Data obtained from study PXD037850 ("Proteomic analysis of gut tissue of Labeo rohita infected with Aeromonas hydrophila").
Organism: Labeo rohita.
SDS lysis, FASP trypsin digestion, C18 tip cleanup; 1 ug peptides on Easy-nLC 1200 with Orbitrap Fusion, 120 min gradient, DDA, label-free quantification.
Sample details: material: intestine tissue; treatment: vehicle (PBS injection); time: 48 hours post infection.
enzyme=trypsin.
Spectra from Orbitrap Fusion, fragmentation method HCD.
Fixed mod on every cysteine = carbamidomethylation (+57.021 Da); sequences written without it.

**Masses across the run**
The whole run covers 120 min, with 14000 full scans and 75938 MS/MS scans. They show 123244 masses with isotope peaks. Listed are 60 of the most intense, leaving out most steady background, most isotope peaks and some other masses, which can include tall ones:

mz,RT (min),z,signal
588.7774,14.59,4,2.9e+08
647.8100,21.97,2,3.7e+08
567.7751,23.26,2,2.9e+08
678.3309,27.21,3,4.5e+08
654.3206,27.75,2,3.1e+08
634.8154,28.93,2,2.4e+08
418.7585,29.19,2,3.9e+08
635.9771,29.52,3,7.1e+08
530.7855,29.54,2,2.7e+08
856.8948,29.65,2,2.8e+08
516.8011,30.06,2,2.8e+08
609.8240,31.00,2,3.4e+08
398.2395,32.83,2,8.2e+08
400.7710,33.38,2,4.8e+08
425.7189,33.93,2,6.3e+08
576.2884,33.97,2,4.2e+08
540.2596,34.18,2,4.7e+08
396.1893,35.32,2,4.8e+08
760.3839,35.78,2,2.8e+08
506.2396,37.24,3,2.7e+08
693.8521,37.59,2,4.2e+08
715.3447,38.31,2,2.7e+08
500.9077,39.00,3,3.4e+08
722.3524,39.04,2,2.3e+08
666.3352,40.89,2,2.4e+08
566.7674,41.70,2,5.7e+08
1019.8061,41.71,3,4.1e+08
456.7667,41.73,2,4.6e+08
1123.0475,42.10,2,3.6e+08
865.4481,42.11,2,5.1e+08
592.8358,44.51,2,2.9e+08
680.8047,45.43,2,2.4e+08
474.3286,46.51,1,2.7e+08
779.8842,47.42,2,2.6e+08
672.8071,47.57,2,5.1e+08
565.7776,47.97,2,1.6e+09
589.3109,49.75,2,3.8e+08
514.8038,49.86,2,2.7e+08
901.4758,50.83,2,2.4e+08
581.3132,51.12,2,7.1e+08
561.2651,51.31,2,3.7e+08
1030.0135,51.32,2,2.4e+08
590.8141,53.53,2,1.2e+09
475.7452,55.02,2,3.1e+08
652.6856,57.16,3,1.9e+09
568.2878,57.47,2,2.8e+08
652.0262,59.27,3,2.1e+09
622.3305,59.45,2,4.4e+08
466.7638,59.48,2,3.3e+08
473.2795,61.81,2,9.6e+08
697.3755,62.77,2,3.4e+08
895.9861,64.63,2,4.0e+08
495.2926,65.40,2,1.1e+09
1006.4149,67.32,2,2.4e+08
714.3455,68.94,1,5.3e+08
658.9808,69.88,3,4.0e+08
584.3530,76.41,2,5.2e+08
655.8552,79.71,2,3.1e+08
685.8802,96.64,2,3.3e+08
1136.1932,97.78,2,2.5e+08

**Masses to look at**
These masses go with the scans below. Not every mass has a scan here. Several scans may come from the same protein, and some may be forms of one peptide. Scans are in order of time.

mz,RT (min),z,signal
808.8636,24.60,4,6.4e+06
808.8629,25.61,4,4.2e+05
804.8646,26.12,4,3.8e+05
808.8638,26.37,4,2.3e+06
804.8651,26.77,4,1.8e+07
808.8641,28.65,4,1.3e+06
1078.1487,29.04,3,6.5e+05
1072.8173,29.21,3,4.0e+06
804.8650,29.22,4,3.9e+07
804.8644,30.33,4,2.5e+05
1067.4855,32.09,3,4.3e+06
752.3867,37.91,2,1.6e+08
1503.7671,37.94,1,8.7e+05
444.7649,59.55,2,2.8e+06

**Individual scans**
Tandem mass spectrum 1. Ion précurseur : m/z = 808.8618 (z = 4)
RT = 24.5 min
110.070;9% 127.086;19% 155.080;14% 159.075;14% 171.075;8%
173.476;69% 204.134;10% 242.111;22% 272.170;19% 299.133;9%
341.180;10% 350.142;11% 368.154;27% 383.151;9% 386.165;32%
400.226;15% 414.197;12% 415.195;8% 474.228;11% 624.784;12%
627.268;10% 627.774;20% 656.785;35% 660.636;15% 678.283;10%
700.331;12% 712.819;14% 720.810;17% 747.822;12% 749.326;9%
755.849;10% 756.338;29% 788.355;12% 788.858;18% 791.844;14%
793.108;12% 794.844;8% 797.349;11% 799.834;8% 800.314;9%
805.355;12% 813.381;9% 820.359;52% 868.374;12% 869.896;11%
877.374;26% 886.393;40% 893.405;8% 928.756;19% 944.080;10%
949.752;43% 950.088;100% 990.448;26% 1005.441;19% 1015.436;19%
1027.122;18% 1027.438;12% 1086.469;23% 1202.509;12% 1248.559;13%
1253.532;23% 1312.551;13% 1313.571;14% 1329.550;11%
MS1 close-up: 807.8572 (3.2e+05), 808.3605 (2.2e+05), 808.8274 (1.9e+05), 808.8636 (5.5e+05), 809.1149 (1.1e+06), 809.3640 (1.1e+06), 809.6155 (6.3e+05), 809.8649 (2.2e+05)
What each peak is: 474.23 is y4, 678.28 is y6 +GM[Oxidation], 749.33 is y7 +A, 820.36 is y8 +A, 877.37 is y9 +G, 1005.44 is y10 +Q, 1312.55 is y13 +P[Oxidation]GH, 656.79 is y13++, 720.81 is y15++ +GA, 756.34 is y16++ +A, 791.84 is y17++ +A, 869.90 is y19++ +VG, 990.45 is y22++ +P[Oxidation]GA, 660.64 is y22+++, 949.75 is y31+++, 155.08 is b2 +GP, 242.11 is b3 +S, 299.13 is b4 +G, 386.17 is b5 +S, 1253.53 is b14, 627.27 is b14++, 747.82 is b17++ +P[Oxidation]GA, 797.35 is b18++ +V, 813.38 is y9-CH4SO, 1248.56 is y13-CH4SO, 624.78 is y13-CH4SO++, 368.15 is b5-H2O, 788.36 is b18-H2O++, 788.86 is b18-NH3++, 127.09 is a2, 171.08 is int(P[Oxidation]G), 341.18 is int(P[Oxidation]GAV), 383.15 is int(P[Oxidation]GPD), 110.07 is imm H, 950.09 is y31+++ iso1
Candidates:
1. GPSGSP[Oxidation]GPDGNKGEP[Oxidation]GAVGAAGAP[Oxidation]GHQGAAGM[Oxidation]P[Oxidation]GER | 35%
2. something unlisted | 65%

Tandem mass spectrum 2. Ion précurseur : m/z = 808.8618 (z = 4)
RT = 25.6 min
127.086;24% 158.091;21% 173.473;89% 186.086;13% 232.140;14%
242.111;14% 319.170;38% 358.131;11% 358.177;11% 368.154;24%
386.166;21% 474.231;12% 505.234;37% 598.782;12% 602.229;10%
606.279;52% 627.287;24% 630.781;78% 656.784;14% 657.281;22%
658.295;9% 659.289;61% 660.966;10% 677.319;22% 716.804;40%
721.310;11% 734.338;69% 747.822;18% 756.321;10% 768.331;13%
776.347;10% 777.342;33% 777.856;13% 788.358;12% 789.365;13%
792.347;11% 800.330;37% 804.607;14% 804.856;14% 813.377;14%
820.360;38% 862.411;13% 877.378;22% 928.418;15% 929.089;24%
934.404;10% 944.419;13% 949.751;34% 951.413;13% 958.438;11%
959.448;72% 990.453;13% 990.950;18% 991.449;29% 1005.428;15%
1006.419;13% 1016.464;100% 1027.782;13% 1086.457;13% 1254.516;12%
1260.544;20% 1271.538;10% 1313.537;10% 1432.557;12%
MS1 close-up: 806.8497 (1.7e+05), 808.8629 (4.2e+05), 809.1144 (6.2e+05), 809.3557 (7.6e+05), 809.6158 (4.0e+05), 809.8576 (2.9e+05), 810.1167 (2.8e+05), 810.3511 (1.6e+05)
What each peak is: 474.23 is y4, 820.36 is y8, 877.38 is y9 +G, 1005.43 is y10 +Q, 656.78 is y13++ +P[Oxidation]GH, 756.32 is y16++ +AGA, 990.45 is y22++, 949.75 is y31+++, 242.11 is b3 +GPS, 386.17 is b5 +GS, 768.33 is b9, 747.82 is b17++, 158.09 is y1-NH3, 813.38 is y9-CH4SO, 368.15 is b5-H2O, 788.36 is b18-H2O++, 127.09 is a2, 804.61 is prec-NH3++++, 657.28 is y13++ iso1, 804.86 is prec-NH3++++ iso1, 990.95 is y22++ iso1, 991.45 is y22++ iso2
Candidates:
1. GPSGSP[Oxidation]GPDGNKGEP[Oxidation]GAVGAAGAP[Oxidation]GHQGAAGM[Oxidation]P[Oxidation]GER | 35%
2. something unlisted | 65%

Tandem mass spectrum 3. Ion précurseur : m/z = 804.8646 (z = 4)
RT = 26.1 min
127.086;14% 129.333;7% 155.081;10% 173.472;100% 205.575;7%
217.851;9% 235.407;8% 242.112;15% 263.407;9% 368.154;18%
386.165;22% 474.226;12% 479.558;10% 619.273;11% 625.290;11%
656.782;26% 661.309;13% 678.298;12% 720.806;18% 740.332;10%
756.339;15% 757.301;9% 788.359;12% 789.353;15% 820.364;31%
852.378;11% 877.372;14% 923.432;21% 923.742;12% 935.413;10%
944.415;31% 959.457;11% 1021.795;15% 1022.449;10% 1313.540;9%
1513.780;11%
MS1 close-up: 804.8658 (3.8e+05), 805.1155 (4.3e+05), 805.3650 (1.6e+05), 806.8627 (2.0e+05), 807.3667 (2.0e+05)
What each peak is: 474.23 is y4, 678.30 is y6 +GM[Oxidation], 820.36 is y8 +AA, 877.37 is y9 +G, 656.78 is y13++, 720.81 is y15++ +GA, 756.34 is y16++ +A, 944.42 is y31+++, 155.08 is b2 +GP, 242.11 is b3 +S, 386.17 is b5 +GS, 619.27 is b14++, 789.35 is b18++, 368.15 is b5-H2O, 127.09 is a2
Candidates:
1. GPSGSPGPDGNKGEP[Oxidation]GAVGAAGAP[Oxidation]GHQGAAGM[Oxidation]P[Oxidation]GER | 30%
2. GPSGSP[Oxidation]GPDGNKGEPGAVGAAGAP[Oxidation]GHQGAAGM[Oxidation]P[Oxidation]GER | 5%
3. something unlisted | 65%
Too few site-determining ions to place the modification firmly.

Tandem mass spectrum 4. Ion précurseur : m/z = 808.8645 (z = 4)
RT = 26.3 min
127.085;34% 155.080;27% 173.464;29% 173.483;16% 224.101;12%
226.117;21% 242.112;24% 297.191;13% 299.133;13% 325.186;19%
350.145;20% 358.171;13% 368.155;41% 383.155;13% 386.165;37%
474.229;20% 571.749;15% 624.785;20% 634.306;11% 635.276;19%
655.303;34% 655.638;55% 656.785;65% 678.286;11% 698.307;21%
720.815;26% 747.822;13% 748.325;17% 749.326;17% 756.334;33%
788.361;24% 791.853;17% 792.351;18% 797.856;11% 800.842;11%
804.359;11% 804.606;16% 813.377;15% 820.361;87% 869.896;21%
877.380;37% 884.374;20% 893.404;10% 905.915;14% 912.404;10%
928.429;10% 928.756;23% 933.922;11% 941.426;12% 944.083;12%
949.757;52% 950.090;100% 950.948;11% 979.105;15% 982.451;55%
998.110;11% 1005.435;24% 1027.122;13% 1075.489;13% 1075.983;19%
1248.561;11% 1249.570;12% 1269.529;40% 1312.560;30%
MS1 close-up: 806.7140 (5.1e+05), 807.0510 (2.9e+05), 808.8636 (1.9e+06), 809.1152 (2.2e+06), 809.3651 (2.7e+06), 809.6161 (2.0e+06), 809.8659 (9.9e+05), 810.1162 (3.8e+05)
What each peak is: 474.23 is y4, 678.29 is y6 +GM[Oxidation], 749.33 is y7 +A, 820.36 is y8 +A, 877.38 is y9 +G, 1005.44 is y10 +Q, 571.75 is y11++ +H, 1312.56 is y13 +P[Oxidation]G, 656.79 is y13++, 720.82 is y15++ +GA, 756.33 is y16++ +A, 791.85 is y17++ +A, 869.90 is y19++ +VG, 933.92 is y21++ +GA, 982.45 is y22++ +P, 655.30 is y22+++, 1075.49 is y24++ +GE, 949.76 is y31+++, 155.08 is b2 +GP, 242.11 is b3 +S, 299.13 is b4 +G, 386.17 is b5 +S, 1269.53 is b14, 635.28 is b14++, 747.82 is b17++ +PGA, 813.38 is y9-CH4SO, 1248.56 is y13-CH4SO, 624.79 is y13-CH4SO++, 224.10 is b3-H2O, 368.16 is b5-H2O, 127.09 is a2, 358.17 is a5, 804.36 is prec-H2O++++, 804.61 is prec-NH3++++, 226.12 is int(PGA), 325.19 is int(PGAV), 655.64 is y22+++ iso1, 748.33 is b17++ iso1, 792.35 is y17++ iso1, 950.09 is y31+++ iso1, 1075.98 is y24++ iso1, 1249.57 is y13-CH4SO iso1
Candidates:
1. GPSGSP[Oxidation]GP[Oxidation]DGNKGEPGAVGAAGAP[Oxidation]GHQGAAGM[Oxidation]P[Oxidation]GER | 70%
2. something unlisted | 30%

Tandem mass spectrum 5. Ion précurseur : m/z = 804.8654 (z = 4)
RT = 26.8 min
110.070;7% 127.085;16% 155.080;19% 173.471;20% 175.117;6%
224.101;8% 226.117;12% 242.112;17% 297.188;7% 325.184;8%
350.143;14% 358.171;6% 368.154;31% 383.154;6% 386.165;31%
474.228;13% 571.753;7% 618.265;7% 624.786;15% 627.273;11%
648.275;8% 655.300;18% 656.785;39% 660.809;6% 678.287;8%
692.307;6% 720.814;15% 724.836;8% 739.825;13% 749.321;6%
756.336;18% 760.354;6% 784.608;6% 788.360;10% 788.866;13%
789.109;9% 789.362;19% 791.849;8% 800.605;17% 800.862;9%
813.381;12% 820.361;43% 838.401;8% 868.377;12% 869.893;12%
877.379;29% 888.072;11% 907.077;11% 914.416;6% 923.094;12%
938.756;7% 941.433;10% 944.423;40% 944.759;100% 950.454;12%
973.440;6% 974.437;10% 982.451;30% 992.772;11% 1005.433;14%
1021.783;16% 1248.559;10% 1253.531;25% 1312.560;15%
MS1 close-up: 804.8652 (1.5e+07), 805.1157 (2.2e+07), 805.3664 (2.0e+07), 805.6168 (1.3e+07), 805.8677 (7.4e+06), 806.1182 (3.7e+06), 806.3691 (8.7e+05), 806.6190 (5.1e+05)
What each peak is: 175.12 is y1 +R, 474.23 is y4 +P[Oxidation]GE, 678.29 is y6 +GM[Oxidation], 749.32 is y7 +A, 820.36 is y8 +A, 877.38 is y9 +G, 1005.43 is y10 +Q, 571.75 is y11++ +H, 1312.56 is y13 +P[Oxidation]G, 656.79 is y13++, 692.31 is y14++ +A, 720.81 is y15++ +G, 756.34 is y16++ +A, 791.85 is y17++ +A, 869.89 is y19++ +VG, 982.45 is y22++ +PGA, 655.30 is y22+++, 944.42 is y31+++, 973.44 is y32+++ +S, 155.08 is b2 +GP, 242.11 is b3 +S, 386.17 is b5 +GS, 1253.53 is b14, 627.27 is b14++, 739.83 is b17++ +PGA, 789.36 is b18++ +V, 813.38 is y9-CH4SO, 941.43 is y10-CH4SO, 1248.56 is y13-CH4SO, 624.79 is y13-CH4SO++, 648.28 is y13-NH3++, 950.45 is y22-CH4SO++, 224.10 is b3-H2O, 368.15 is b5-H2O, 618.27 is b14-H2O++, 127.09 is a2, 358.17 is a5, 800.61 is prec-NH3++++, 226.12 is int(PGA), 325.18 is int(PGAV), 383.15 is int(P[Oxidation]GPD), 110.07 is imm H, 800.86 is prec-NH3++++ iso1, 944.76 is y31+++ iso1
Candidates:
1. GPSGSP[Oxidation]GPDGNKGEPGAVGAAGAP[Oxidation]GHQGAAGM[Oxidation]P[Oxidation]GER | 70%
2. something unlisted | 30%

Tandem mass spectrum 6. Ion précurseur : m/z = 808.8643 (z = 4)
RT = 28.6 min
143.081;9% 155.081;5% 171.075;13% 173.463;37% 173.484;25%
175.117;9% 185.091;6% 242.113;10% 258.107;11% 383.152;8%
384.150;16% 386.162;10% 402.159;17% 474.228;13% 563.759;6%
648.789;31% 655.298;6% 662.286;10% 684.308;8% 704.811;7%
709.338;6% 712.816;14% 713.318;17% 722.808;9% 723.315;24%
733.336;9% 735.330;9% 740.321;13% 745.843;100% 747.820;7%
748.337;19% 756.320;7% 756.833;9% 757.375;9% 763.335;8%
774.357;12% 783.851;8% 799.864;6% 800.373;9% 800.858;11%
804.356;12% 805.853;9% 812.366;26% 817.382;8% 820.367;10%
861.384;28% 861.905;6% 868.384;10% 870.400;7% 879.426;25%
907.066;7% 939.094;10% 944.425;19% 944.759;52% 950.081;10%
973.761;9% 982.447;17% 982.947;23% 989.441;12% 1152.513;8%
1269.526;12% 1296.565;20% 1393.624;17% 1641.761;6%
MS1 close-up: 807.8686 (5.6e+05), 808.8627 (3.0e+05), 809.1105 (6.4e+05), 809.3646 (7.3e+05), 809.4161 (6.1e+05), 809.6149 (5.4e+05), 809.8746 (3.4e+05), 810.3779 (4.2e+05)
What each peak is: 175.12 is y1 +R, 474.23 is y4 +P[Oxidation]GE, 662.29 is y6 +GM, 733.34 is y7 +A, 804.36 is y8 +A, 861.38 is y9 +G, 989.44 is y10 +Q, 563.76 is y11++ +H, 1296.57 is y13 +P[Oxidation]G, 648.79 is y13++, 684.31 is y14++ +A, 712.82 is y15++ +G, 748.34 is y16++ +A, 783.85 is y17++ +A, 812.37 is y18++ +G, 861.91 is y19++ +V, 982.45 is y22++ +P[Oxidation]GA, 655.30 is y22+++, 944.43 is y31+++, 171.08 is b2 +GP[Oxidation], 258.11 is b3 +S, 402.16 is b5 +GS, 1269.53 is b14, 384.15 is b5-H2O, 143.08 is a2, 242.11 is int(P[Oxidation]GA), 383.15 is int(P[Oxidation]GPD), 713.32 is y15++ iso1, 944.76 is y31+++ iso1, 982.95 is y22++ iso1
Candidates:
1. GP[Oxidation]SGSP[Oxidation]GPDGNKGEP[Oxidation]GAVGAAGAP[Oxidation]GHQGAAGMP[Oxidation]GER | 65%
2. something unlisted | 35%

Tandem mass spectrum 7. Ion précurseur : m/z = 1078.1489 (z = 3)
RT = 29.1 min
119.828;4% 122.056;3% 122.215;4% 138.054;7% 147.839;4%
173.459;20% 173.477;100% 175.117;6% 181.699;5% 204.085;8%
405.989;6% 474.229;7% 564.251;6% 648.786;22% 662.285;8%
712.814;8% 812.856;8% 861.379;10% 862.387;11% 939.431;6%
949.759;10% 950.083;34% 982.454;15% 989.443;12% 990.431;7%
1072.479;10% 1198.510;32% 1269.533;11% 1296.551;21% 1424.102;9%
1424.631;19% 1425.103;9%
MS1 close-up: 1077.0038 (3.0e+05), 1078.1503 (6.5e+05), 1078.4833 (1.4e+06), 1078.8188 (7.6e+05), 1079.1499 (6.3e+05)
What each peak is: 175.12 is y1 +R, 474.23 is y4 +P[Oxidation]GE, 662.29 is y6 +GM, 861.38 is y9 +GAA, 989.44 is y10 +Q, 1296.55 is y13 +P[Oxidation]GH, 648.79 is y13++, 1424.63 is y15 +GA, 712.81 is y15++, 982.45 is y22++, 1424.10 is y31++, 1269.53 is b14, 1072.48 is prec-NH3+++, 564.25 is int(P[Oxidation]GHQGA)
Candidates:
1. GPSGSP[Oxidation]GP[Oxidation]DGNKGEP[Oxidation]GAVGAAGAP[Oxidation]GHQGAAGMP[Oxidation]GER | 15%
2. GP[Oxidation]SGSP[Oxidation]GPDGNKGEP[Oxidation]GAVGAAGAP[Oxidation]GHQGAAGMP[Oxidation]GER | 15%
3. something unlisted | 70%
Too few site-determining ions to place the modification firmly.

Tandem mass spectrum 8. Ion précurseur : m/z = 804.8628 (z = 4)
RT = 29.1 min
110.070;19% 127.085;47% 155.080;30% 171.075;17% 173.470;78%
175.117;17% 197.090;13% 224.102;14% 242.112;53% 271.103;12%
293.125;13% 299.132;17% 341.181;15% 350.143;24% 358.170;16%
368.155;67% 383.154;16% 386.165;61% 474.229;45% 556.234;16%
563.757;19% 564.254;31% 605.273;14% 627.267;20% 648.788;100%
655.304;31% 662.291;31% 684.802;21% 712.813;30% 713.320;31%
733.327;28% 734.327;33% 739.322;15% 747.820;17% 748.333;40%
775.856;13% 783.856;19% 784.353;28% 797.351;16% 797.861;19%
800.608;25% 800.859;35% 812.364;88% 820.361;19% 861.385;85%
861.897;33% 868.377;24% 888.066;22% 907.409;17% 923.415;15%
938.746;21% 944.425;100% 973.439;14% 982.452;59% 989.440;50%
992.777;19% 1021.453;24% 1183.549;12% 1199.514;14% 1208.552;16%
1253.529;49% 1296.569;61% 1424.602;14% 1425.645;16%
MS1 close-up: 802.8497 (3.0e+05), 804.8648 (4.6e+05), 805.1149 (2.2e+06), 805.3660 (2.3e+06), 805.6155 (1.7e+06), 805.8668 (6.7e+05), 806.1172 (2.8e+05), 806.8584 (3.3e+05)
What each peak is: 175.12 is y1 +R, 474.23 is y4 +P[Oxidation]GE, 605.27 is y5 +M, 662.29 is y6 +G, 733.33 is y7 +A, 861.39 is y9 +GA, 989.44 is y10 +Q, 563.76 is y11++ +H, 1296.57 is y13 +P[Oxidation]G, 648.79 is y13++, 712.81 is y15++ +GA, 748.33 is y16++ +A, 783.86 is y17++ +A, 812.36 is y18++ +G, 861.90 is y19++ +V, 982.45 is y22++ +P[Oxidation]GA, 655.30 is y22+++, 944.43 is y31+++, 973.44 is y32+++ +S, 1021.45 is y34+++ +SG, 155.08 is b2 +GP, 242.11 is b3 +S, 299.13 is b4 +G, 386.17 is b5 +S, 556.23 is b7 +P[Oxidation]G, 1253.53 is b14, 627.27 is b14++, 747.82 is b17++ +P[Oxidation]GA, 797.35 is b18++ +V, 224.10 is b3-H2O, 368.16 is b5-H2O, 127.09 is a2, 358.17 is a5, 800.61 is prec-NH3++++, 171.08 is int(P[Oxidation]G), 341.18 is int(P[Oxidation]GAV), 383.15 is int(P[Oxidation]GPD), 110.07 is imm H, 713.32 is y15++ iso1, 784.35 is y17++ iso1, 800.86 is prec-NH3++++ iso1
Candidates:
1. GPSGSP[Oxidation]GPDGNKGEP[Oxidation]GAVGAAGAP[Oxidation]GHQGAAGMP[Oxidation]GER | 70%
2. something unlisted | 30%

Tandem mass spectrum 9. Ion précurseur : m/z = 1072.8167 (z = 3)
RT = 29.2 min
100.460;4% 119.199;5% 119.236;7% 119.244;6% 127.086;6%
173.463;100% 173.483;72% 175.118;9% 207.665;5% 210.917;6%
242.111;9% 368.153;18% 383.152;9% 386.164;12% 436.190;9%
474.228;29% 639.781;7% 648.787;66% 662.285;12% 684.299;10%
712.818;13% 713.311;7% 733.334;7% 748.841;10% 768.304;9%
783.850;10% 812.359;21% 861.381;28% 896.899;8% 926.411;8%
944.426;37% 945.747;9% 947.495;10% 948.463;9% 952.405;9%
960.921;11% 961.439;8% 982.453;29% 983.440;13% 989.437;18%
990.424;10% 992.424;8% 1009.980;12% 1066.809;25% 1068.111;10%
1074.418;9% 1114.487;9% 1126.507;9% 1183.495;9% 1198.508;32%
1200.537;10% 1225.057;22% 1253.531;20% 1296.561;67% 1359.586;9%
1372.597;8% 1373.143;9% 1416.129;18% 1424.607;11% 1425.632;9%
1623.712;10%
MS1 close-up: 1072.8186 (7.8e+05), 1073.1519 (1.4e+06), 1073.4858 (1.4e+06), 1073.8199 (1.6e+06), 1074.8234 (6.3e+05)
What each peak is: 175.12 is y1 +R, 474.23 is y4 +P[Oxidation]GE, 662.29 is y6 +GM, 733.33 is y7 +A, 861.38 is y9 +GA, 989.44 is y10 +Q, 1126.51 is y11 +H, 1296.56 is y13 +P[Oxidation]G, 648.79 is y13++, 684.30 is y14++ +A, 1424.61 is y15 +G, 712.82 is y15++, 783.85 is y17++ +AA, 1623.71 is y18 +G, 812.36 is y18++, 982.45 is y22++, 1225.06 is y27++, 1359.59 is y30++ +GPD, 1416.13 is y31++ +P[Oxidation], 242.11 is b3 +GPS, 386.16 is b5 +GS, 768.30 is b9, 1253.53 is b14, 896.90 is b21++, 960.92 is b23++ +GA, 1114.49 is b26++ +P[Oxidation]GH, 639.78 is y13-H2O++, 368.15 is b5-H2O, 952.41 is b23-NH3++, 1198.51 is b28-NH3++, 127.09 is a2, 1066.81 is prec-H2O+++, 383.15 is int(P[Oxidation]GPD), 436.19 is int(P[Oxidation]GHQ)
Candidates:
1. GPSGSP[Oxidation]GPDGNKGEP[Oxidation]GAVGAAGAP[Oxidation]GHQGAAGMP[Oxidation]GER | 40%
2. something unlisted | 60%

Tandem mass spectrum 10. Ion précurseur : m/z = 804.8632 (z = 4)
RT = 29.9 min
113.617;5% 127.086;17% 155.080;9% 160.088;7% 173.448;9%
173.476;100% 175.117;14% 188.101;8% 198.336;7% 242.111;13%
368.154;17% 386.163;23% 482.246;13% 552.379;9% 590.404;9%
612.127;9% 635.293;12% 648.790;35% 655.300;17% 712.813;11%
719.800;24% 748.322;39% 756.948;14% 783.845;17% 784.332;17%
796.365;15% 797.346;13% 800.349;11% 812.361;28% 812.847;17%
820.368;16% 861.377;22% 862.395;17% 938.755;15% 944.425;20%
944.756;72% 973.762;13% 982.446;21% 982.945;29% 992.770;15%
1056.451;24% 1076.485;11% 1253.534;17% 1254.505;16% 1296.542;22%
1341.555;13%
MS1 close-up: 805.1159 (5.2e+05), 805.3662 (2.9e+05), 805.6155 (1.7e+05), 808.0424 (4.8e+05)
What each peak is: 175.12 is y1 +R, 861.38 is y9, 648.79 is y13++, 712.81 is y15++ +GA, 748.32 is y16++ +A, 783.85 is y17++ +A, 812.36 is y18++ +G, 982.45 is y22++, 655.30 is y22+++, 944.43 is y31+++, 155.08 is b2 +GP, 242.11 is b3 +S, 386.16 is b5 +GS, 1253.53 is b14, 797.35 is b18++, 368.15 is b5-H2O, 127.09 is a2, 800.35 is prec-H2O++++, 982.95 is y22++ iso1
Candidates:
1. GPSGSP[Oxidation]GPDGNKGEP[Oxidation]GAVGAAGAP[Oxidation]GHQGAAGMP[Oxidation]GER | 30%
2. GPSGSP[Oxidation]GPDGNKGEP[Oxidation]GAVGAAGAP[Oxidation]GHQGAAGM[Oxidation]PGER | 5%
3. something unlisted | 65%
Too few site-determining ions to place the modification firmly.

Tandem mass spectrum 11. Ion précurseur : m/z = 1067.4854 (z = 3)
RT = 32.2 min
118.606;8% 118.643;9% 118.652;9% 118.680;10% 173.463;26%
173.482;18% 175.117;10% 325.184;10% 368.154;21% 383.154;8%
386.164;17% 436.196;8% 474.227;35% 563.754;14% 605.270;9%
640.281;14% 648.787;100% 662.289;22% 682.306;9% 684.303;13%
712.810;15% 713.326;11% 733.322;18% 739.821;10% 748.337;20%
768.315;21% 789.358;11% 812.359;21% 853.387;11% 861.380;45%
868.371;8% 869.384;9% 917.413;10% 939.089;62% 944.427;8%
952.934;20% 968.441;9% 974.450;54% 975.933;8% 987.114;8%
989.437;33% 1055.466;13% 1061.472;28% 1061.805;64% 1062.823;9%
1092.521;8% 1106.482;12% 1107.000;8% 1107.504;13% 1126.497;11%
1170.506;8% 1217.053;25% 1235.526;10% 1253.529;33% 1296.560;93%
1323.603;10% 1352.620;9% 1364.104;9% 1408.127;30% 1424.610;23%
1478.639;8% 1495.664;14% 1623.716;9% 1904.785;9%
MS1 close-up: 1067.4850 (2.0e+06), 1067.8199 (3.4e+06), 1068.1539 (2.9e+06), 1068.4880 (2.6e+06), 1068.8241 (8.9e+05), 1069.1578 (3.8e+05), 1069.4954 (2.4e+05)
What each peak is: 175.12 is y1 +R, 474.23 is y4 +P[Oxidation]GE, 605.27 is y5 +M, 662.29 is y6 +G, 733.32 is y7 +A, 861.38 is y9 +GA, 989.44 is y10 +Q, 1126.50 is y11 +H, 563.75 is y11++, 1296.56 is y13 +P[Oxidation]G, 648.79 is y13++, 684.30 is y14++ +A, 1424.61 is y15 +G, 712.81 is y15++, 1495.66 is y16 +A, 748.34 is y16++, 1623.72 is y18 +GA, 812.36 is y18++, 974.45 is y22++, 1217.05 is y27++, 1408.13 is y31++, 987.11 is y33+++ +GS, 386.16 is b5, 768.32 is b9, 1253.53 is b14, 1478.64 is b17 +PGA, 739.82 is b17++, 789.36 is b18++ +V, 853.39 is b20++ +GA, 917.41 is b22++ +AG, 952.93 is b23++ +A, 1106.48 is b26++ +P[Oxidation]GH, 1364.10 is b32++, 640.28 is y13-NH3++, 368.15 is b5-H2O, 1235.53 is b14-H2O, 944.43 is b23-NH3++, 1061.47 is prec-H2O+++, 1061.81 is prec-NH3+++, 325.18 is int(PGAV), 383.15 is int(P[Oxidation]GPD)
Candidates:
1. GPSGSP[Oxidation]GPDGNKGEPGAVGAAGAP[Oxidation]GHQGAAGMP[Oxidation]GER | 35%
2. something unlisted | 65%

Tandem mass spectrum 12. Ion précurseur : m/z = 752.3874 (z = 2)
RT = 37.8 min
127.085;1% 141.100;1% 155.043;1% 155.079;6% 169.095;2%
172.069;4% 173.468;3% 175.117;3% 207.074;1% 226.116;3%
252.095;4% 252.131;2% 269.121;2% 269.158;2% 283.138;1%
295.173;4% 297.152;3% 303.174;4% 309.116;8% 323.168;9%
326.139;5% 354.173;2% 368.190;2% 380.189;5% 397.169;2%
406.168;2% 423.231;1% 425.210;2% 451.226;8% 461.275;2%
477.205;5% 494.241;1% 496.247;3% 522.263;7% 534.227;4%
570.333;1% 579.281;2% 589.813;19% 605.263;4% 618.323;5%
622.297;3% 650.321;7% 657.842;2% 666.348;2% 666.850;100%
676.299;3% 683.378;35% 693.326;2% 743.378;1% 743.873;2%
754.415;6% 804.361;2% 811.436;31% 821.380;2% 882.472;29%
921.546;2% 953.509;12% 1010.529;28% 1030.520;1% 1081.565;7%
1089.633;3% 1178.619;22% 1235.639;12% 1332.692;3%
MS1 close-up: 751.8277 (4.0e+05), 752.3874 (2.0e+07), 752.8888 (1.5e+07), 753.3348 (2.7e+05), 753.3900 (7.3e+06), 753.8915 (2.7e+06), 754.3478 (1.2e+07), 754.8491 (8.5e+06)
What each peak is: 175.12 is y1 +R, 303.17 is y3 +GA, 570.33 is y6 +GPI, 683.38 is y7 +P[Oxidation], 754.42 is y8 +A, 811.44 is y9 +G, 882.47 is y10 +A, 953.51 is y11 +A, 1010.53 is y12 +G, 1081.57 is y13 +A, 1178.62 is y14 +P, 589.81 is y14++, 1235.64 is y15 +G, 618.32 is y15++, 1332.69 is y16 +P, 666.85 is y16++, 172.07 is b2 +GN, 269.12 is b3 +P, 693.33 is b9, 821.38 is b11 +GA, 666.35 is y7-NH3, 155.04 is b2-NH3, 252.10 is b3-NH3, 309.12 is b4-NH3, 406.17 is b5-NH3, 477.21 is b6-NH3, 534.23 is b7-NH3, 605.26 is b8-NH3, 676.30 is b9-NH3, 804.36 is b11-NH3, 743.38 is prec-H2O++, 743.87 is prec-NH3++, 127.09 is int(PG-CO), 141.10 is int(PA-CO), 155.08 is int(PG), 169.10 is int(PA), 226.12 is int(GPA), 252.13 is int(PGP), 283.14 is int(GPAG), 297.15 is int(PAGA), 323.17 is int(PGPA), 368.19 is int(PAGAA), 380.19 is int(PGPAG), 425.21 is int(PAGAAG), 451.23 is int(PGPAGA)
Candidates:
1. GNPGPAGAAGAP[Oxidation]GPIGAR | 85%
2. something unlisted | 15%

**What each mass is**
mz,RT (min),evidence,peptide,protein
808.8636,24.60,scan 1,GPSGSP[Oxidation]GPDGNKGEP[Oxidation]GAVGAAGAP[Oxidation]GHQGAAGM[Oxidation]P[Oxidation]GER (only a guess),"Collagen alpha-2(I) chain (A0ABQ8LQA5), if the peptide is right"
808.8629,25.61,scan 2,GPSGSP[Oxidation]GPDGNKGEP[Oxidation]GAVGAAGAP[Oxidation]GHQGAAGM[Oxidation]P[Oxidation]GER (only a guess),"Collagen alpha-2(I) chain (A0ABQ8LQA5), if the peptide is right"
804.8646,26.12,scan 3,GPSGSPGPDGNKGEP[Oxidation]GAVGAAGAP[Oxidation]GHQGAAGM[Oxidation]P[Oxidation]GER (only a guess),"Collagen alpha-2(I) chain (A0ABQ8LQA5), if the peptide is right"
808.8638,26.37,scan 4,GPSGSP[Oxidation]GP[Oxidation]DGNKGEPGAVGAAGAP[Oxidation]GHQGAAGM[Oxidation]P[Oxidation]GER (uncertain),"Collagen alpha-2(I) chain (A0ABQ8LQA5), if the peptide is right"
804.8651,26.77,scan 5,GPSGSP[Oxidation]GPDGNKGEPGAVGAAGAP[Oxidation]GHQGAAGM[Oxidation]P[Oxidation]GER (uncertain),"Collagen alpha-2(I) chain (A0ABQ8LQA5), if the peptide is right"
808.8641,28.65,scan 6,GP[Oxidation]SGSP[Oxidation]GPDGNKGEP[Oxidation]GAVGAAGAP[Oxidation]GHQGAAGMP[Oxidation]GER (uncertain),"Collagen alpha-2(I) chain (A0ABQ8LQA5), if the peptide is right"
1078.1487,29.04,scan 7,GPSGSP[Oxidation]GP[Oxidation]DGNKGEP[Oxidation]GAVGAAGAP[Oxidation]GHQGAAGMP[Oxidation]GER (only a guess),"Collagen alpha-2(I) chain (A0ABQ8LQA5), if the peptide is right"
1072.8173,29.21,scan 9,GPSGSP[Oxidation]GPDGNKGEP[Oxidation]GAVGAAGAP[Oxidation]GHQGAAGMP[Oxidation]GER (only a guess),"Collagen alpha-2(I) chain (A0ABQ8LQA5), if the peptide is right"
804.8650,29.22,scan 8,GPSGSP[Oxidation]GPDGNKGEP[Oxidation]GAVGAAGAP[Oxidation]GHQGAAGMP[Oxidation]GER (uncertain),"Collagen alpha-2(I) chain (A0ABQ8LQA5), if the peptide is right"
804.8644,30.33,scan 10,GPSGSP[Oxidation]GPDGNKGEP[Oxidation]GAVGAAGAP[Oxidation]GHQGAAGMP[Oxidation]GER (only a guess),"Collagen alpha-2(I) chain (A0ABQ8LQA5), if the peptide is right"
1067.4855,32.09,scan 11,GPSGSP[Oxidation]GPDGNKGEPGAVGAAGAP[Oxidation]GHQGAAGMP[Oxidation]GER (only a guess),"Collagen alpha-2(I) chain (A0ABQ8LQA5), if the peptide is right"
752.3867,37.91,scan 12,GNPGPAGAAGAP[Oxidation]GPIGAR,Collagen alpha-2(I) chain (A0ABQ8LQA5)
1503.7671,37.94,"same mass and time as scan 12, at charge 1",GNPGPAGAAGAP[Oxidation]GPIGAR,Collagen alpha-2(I) chain (A0ABQ8LQA5)
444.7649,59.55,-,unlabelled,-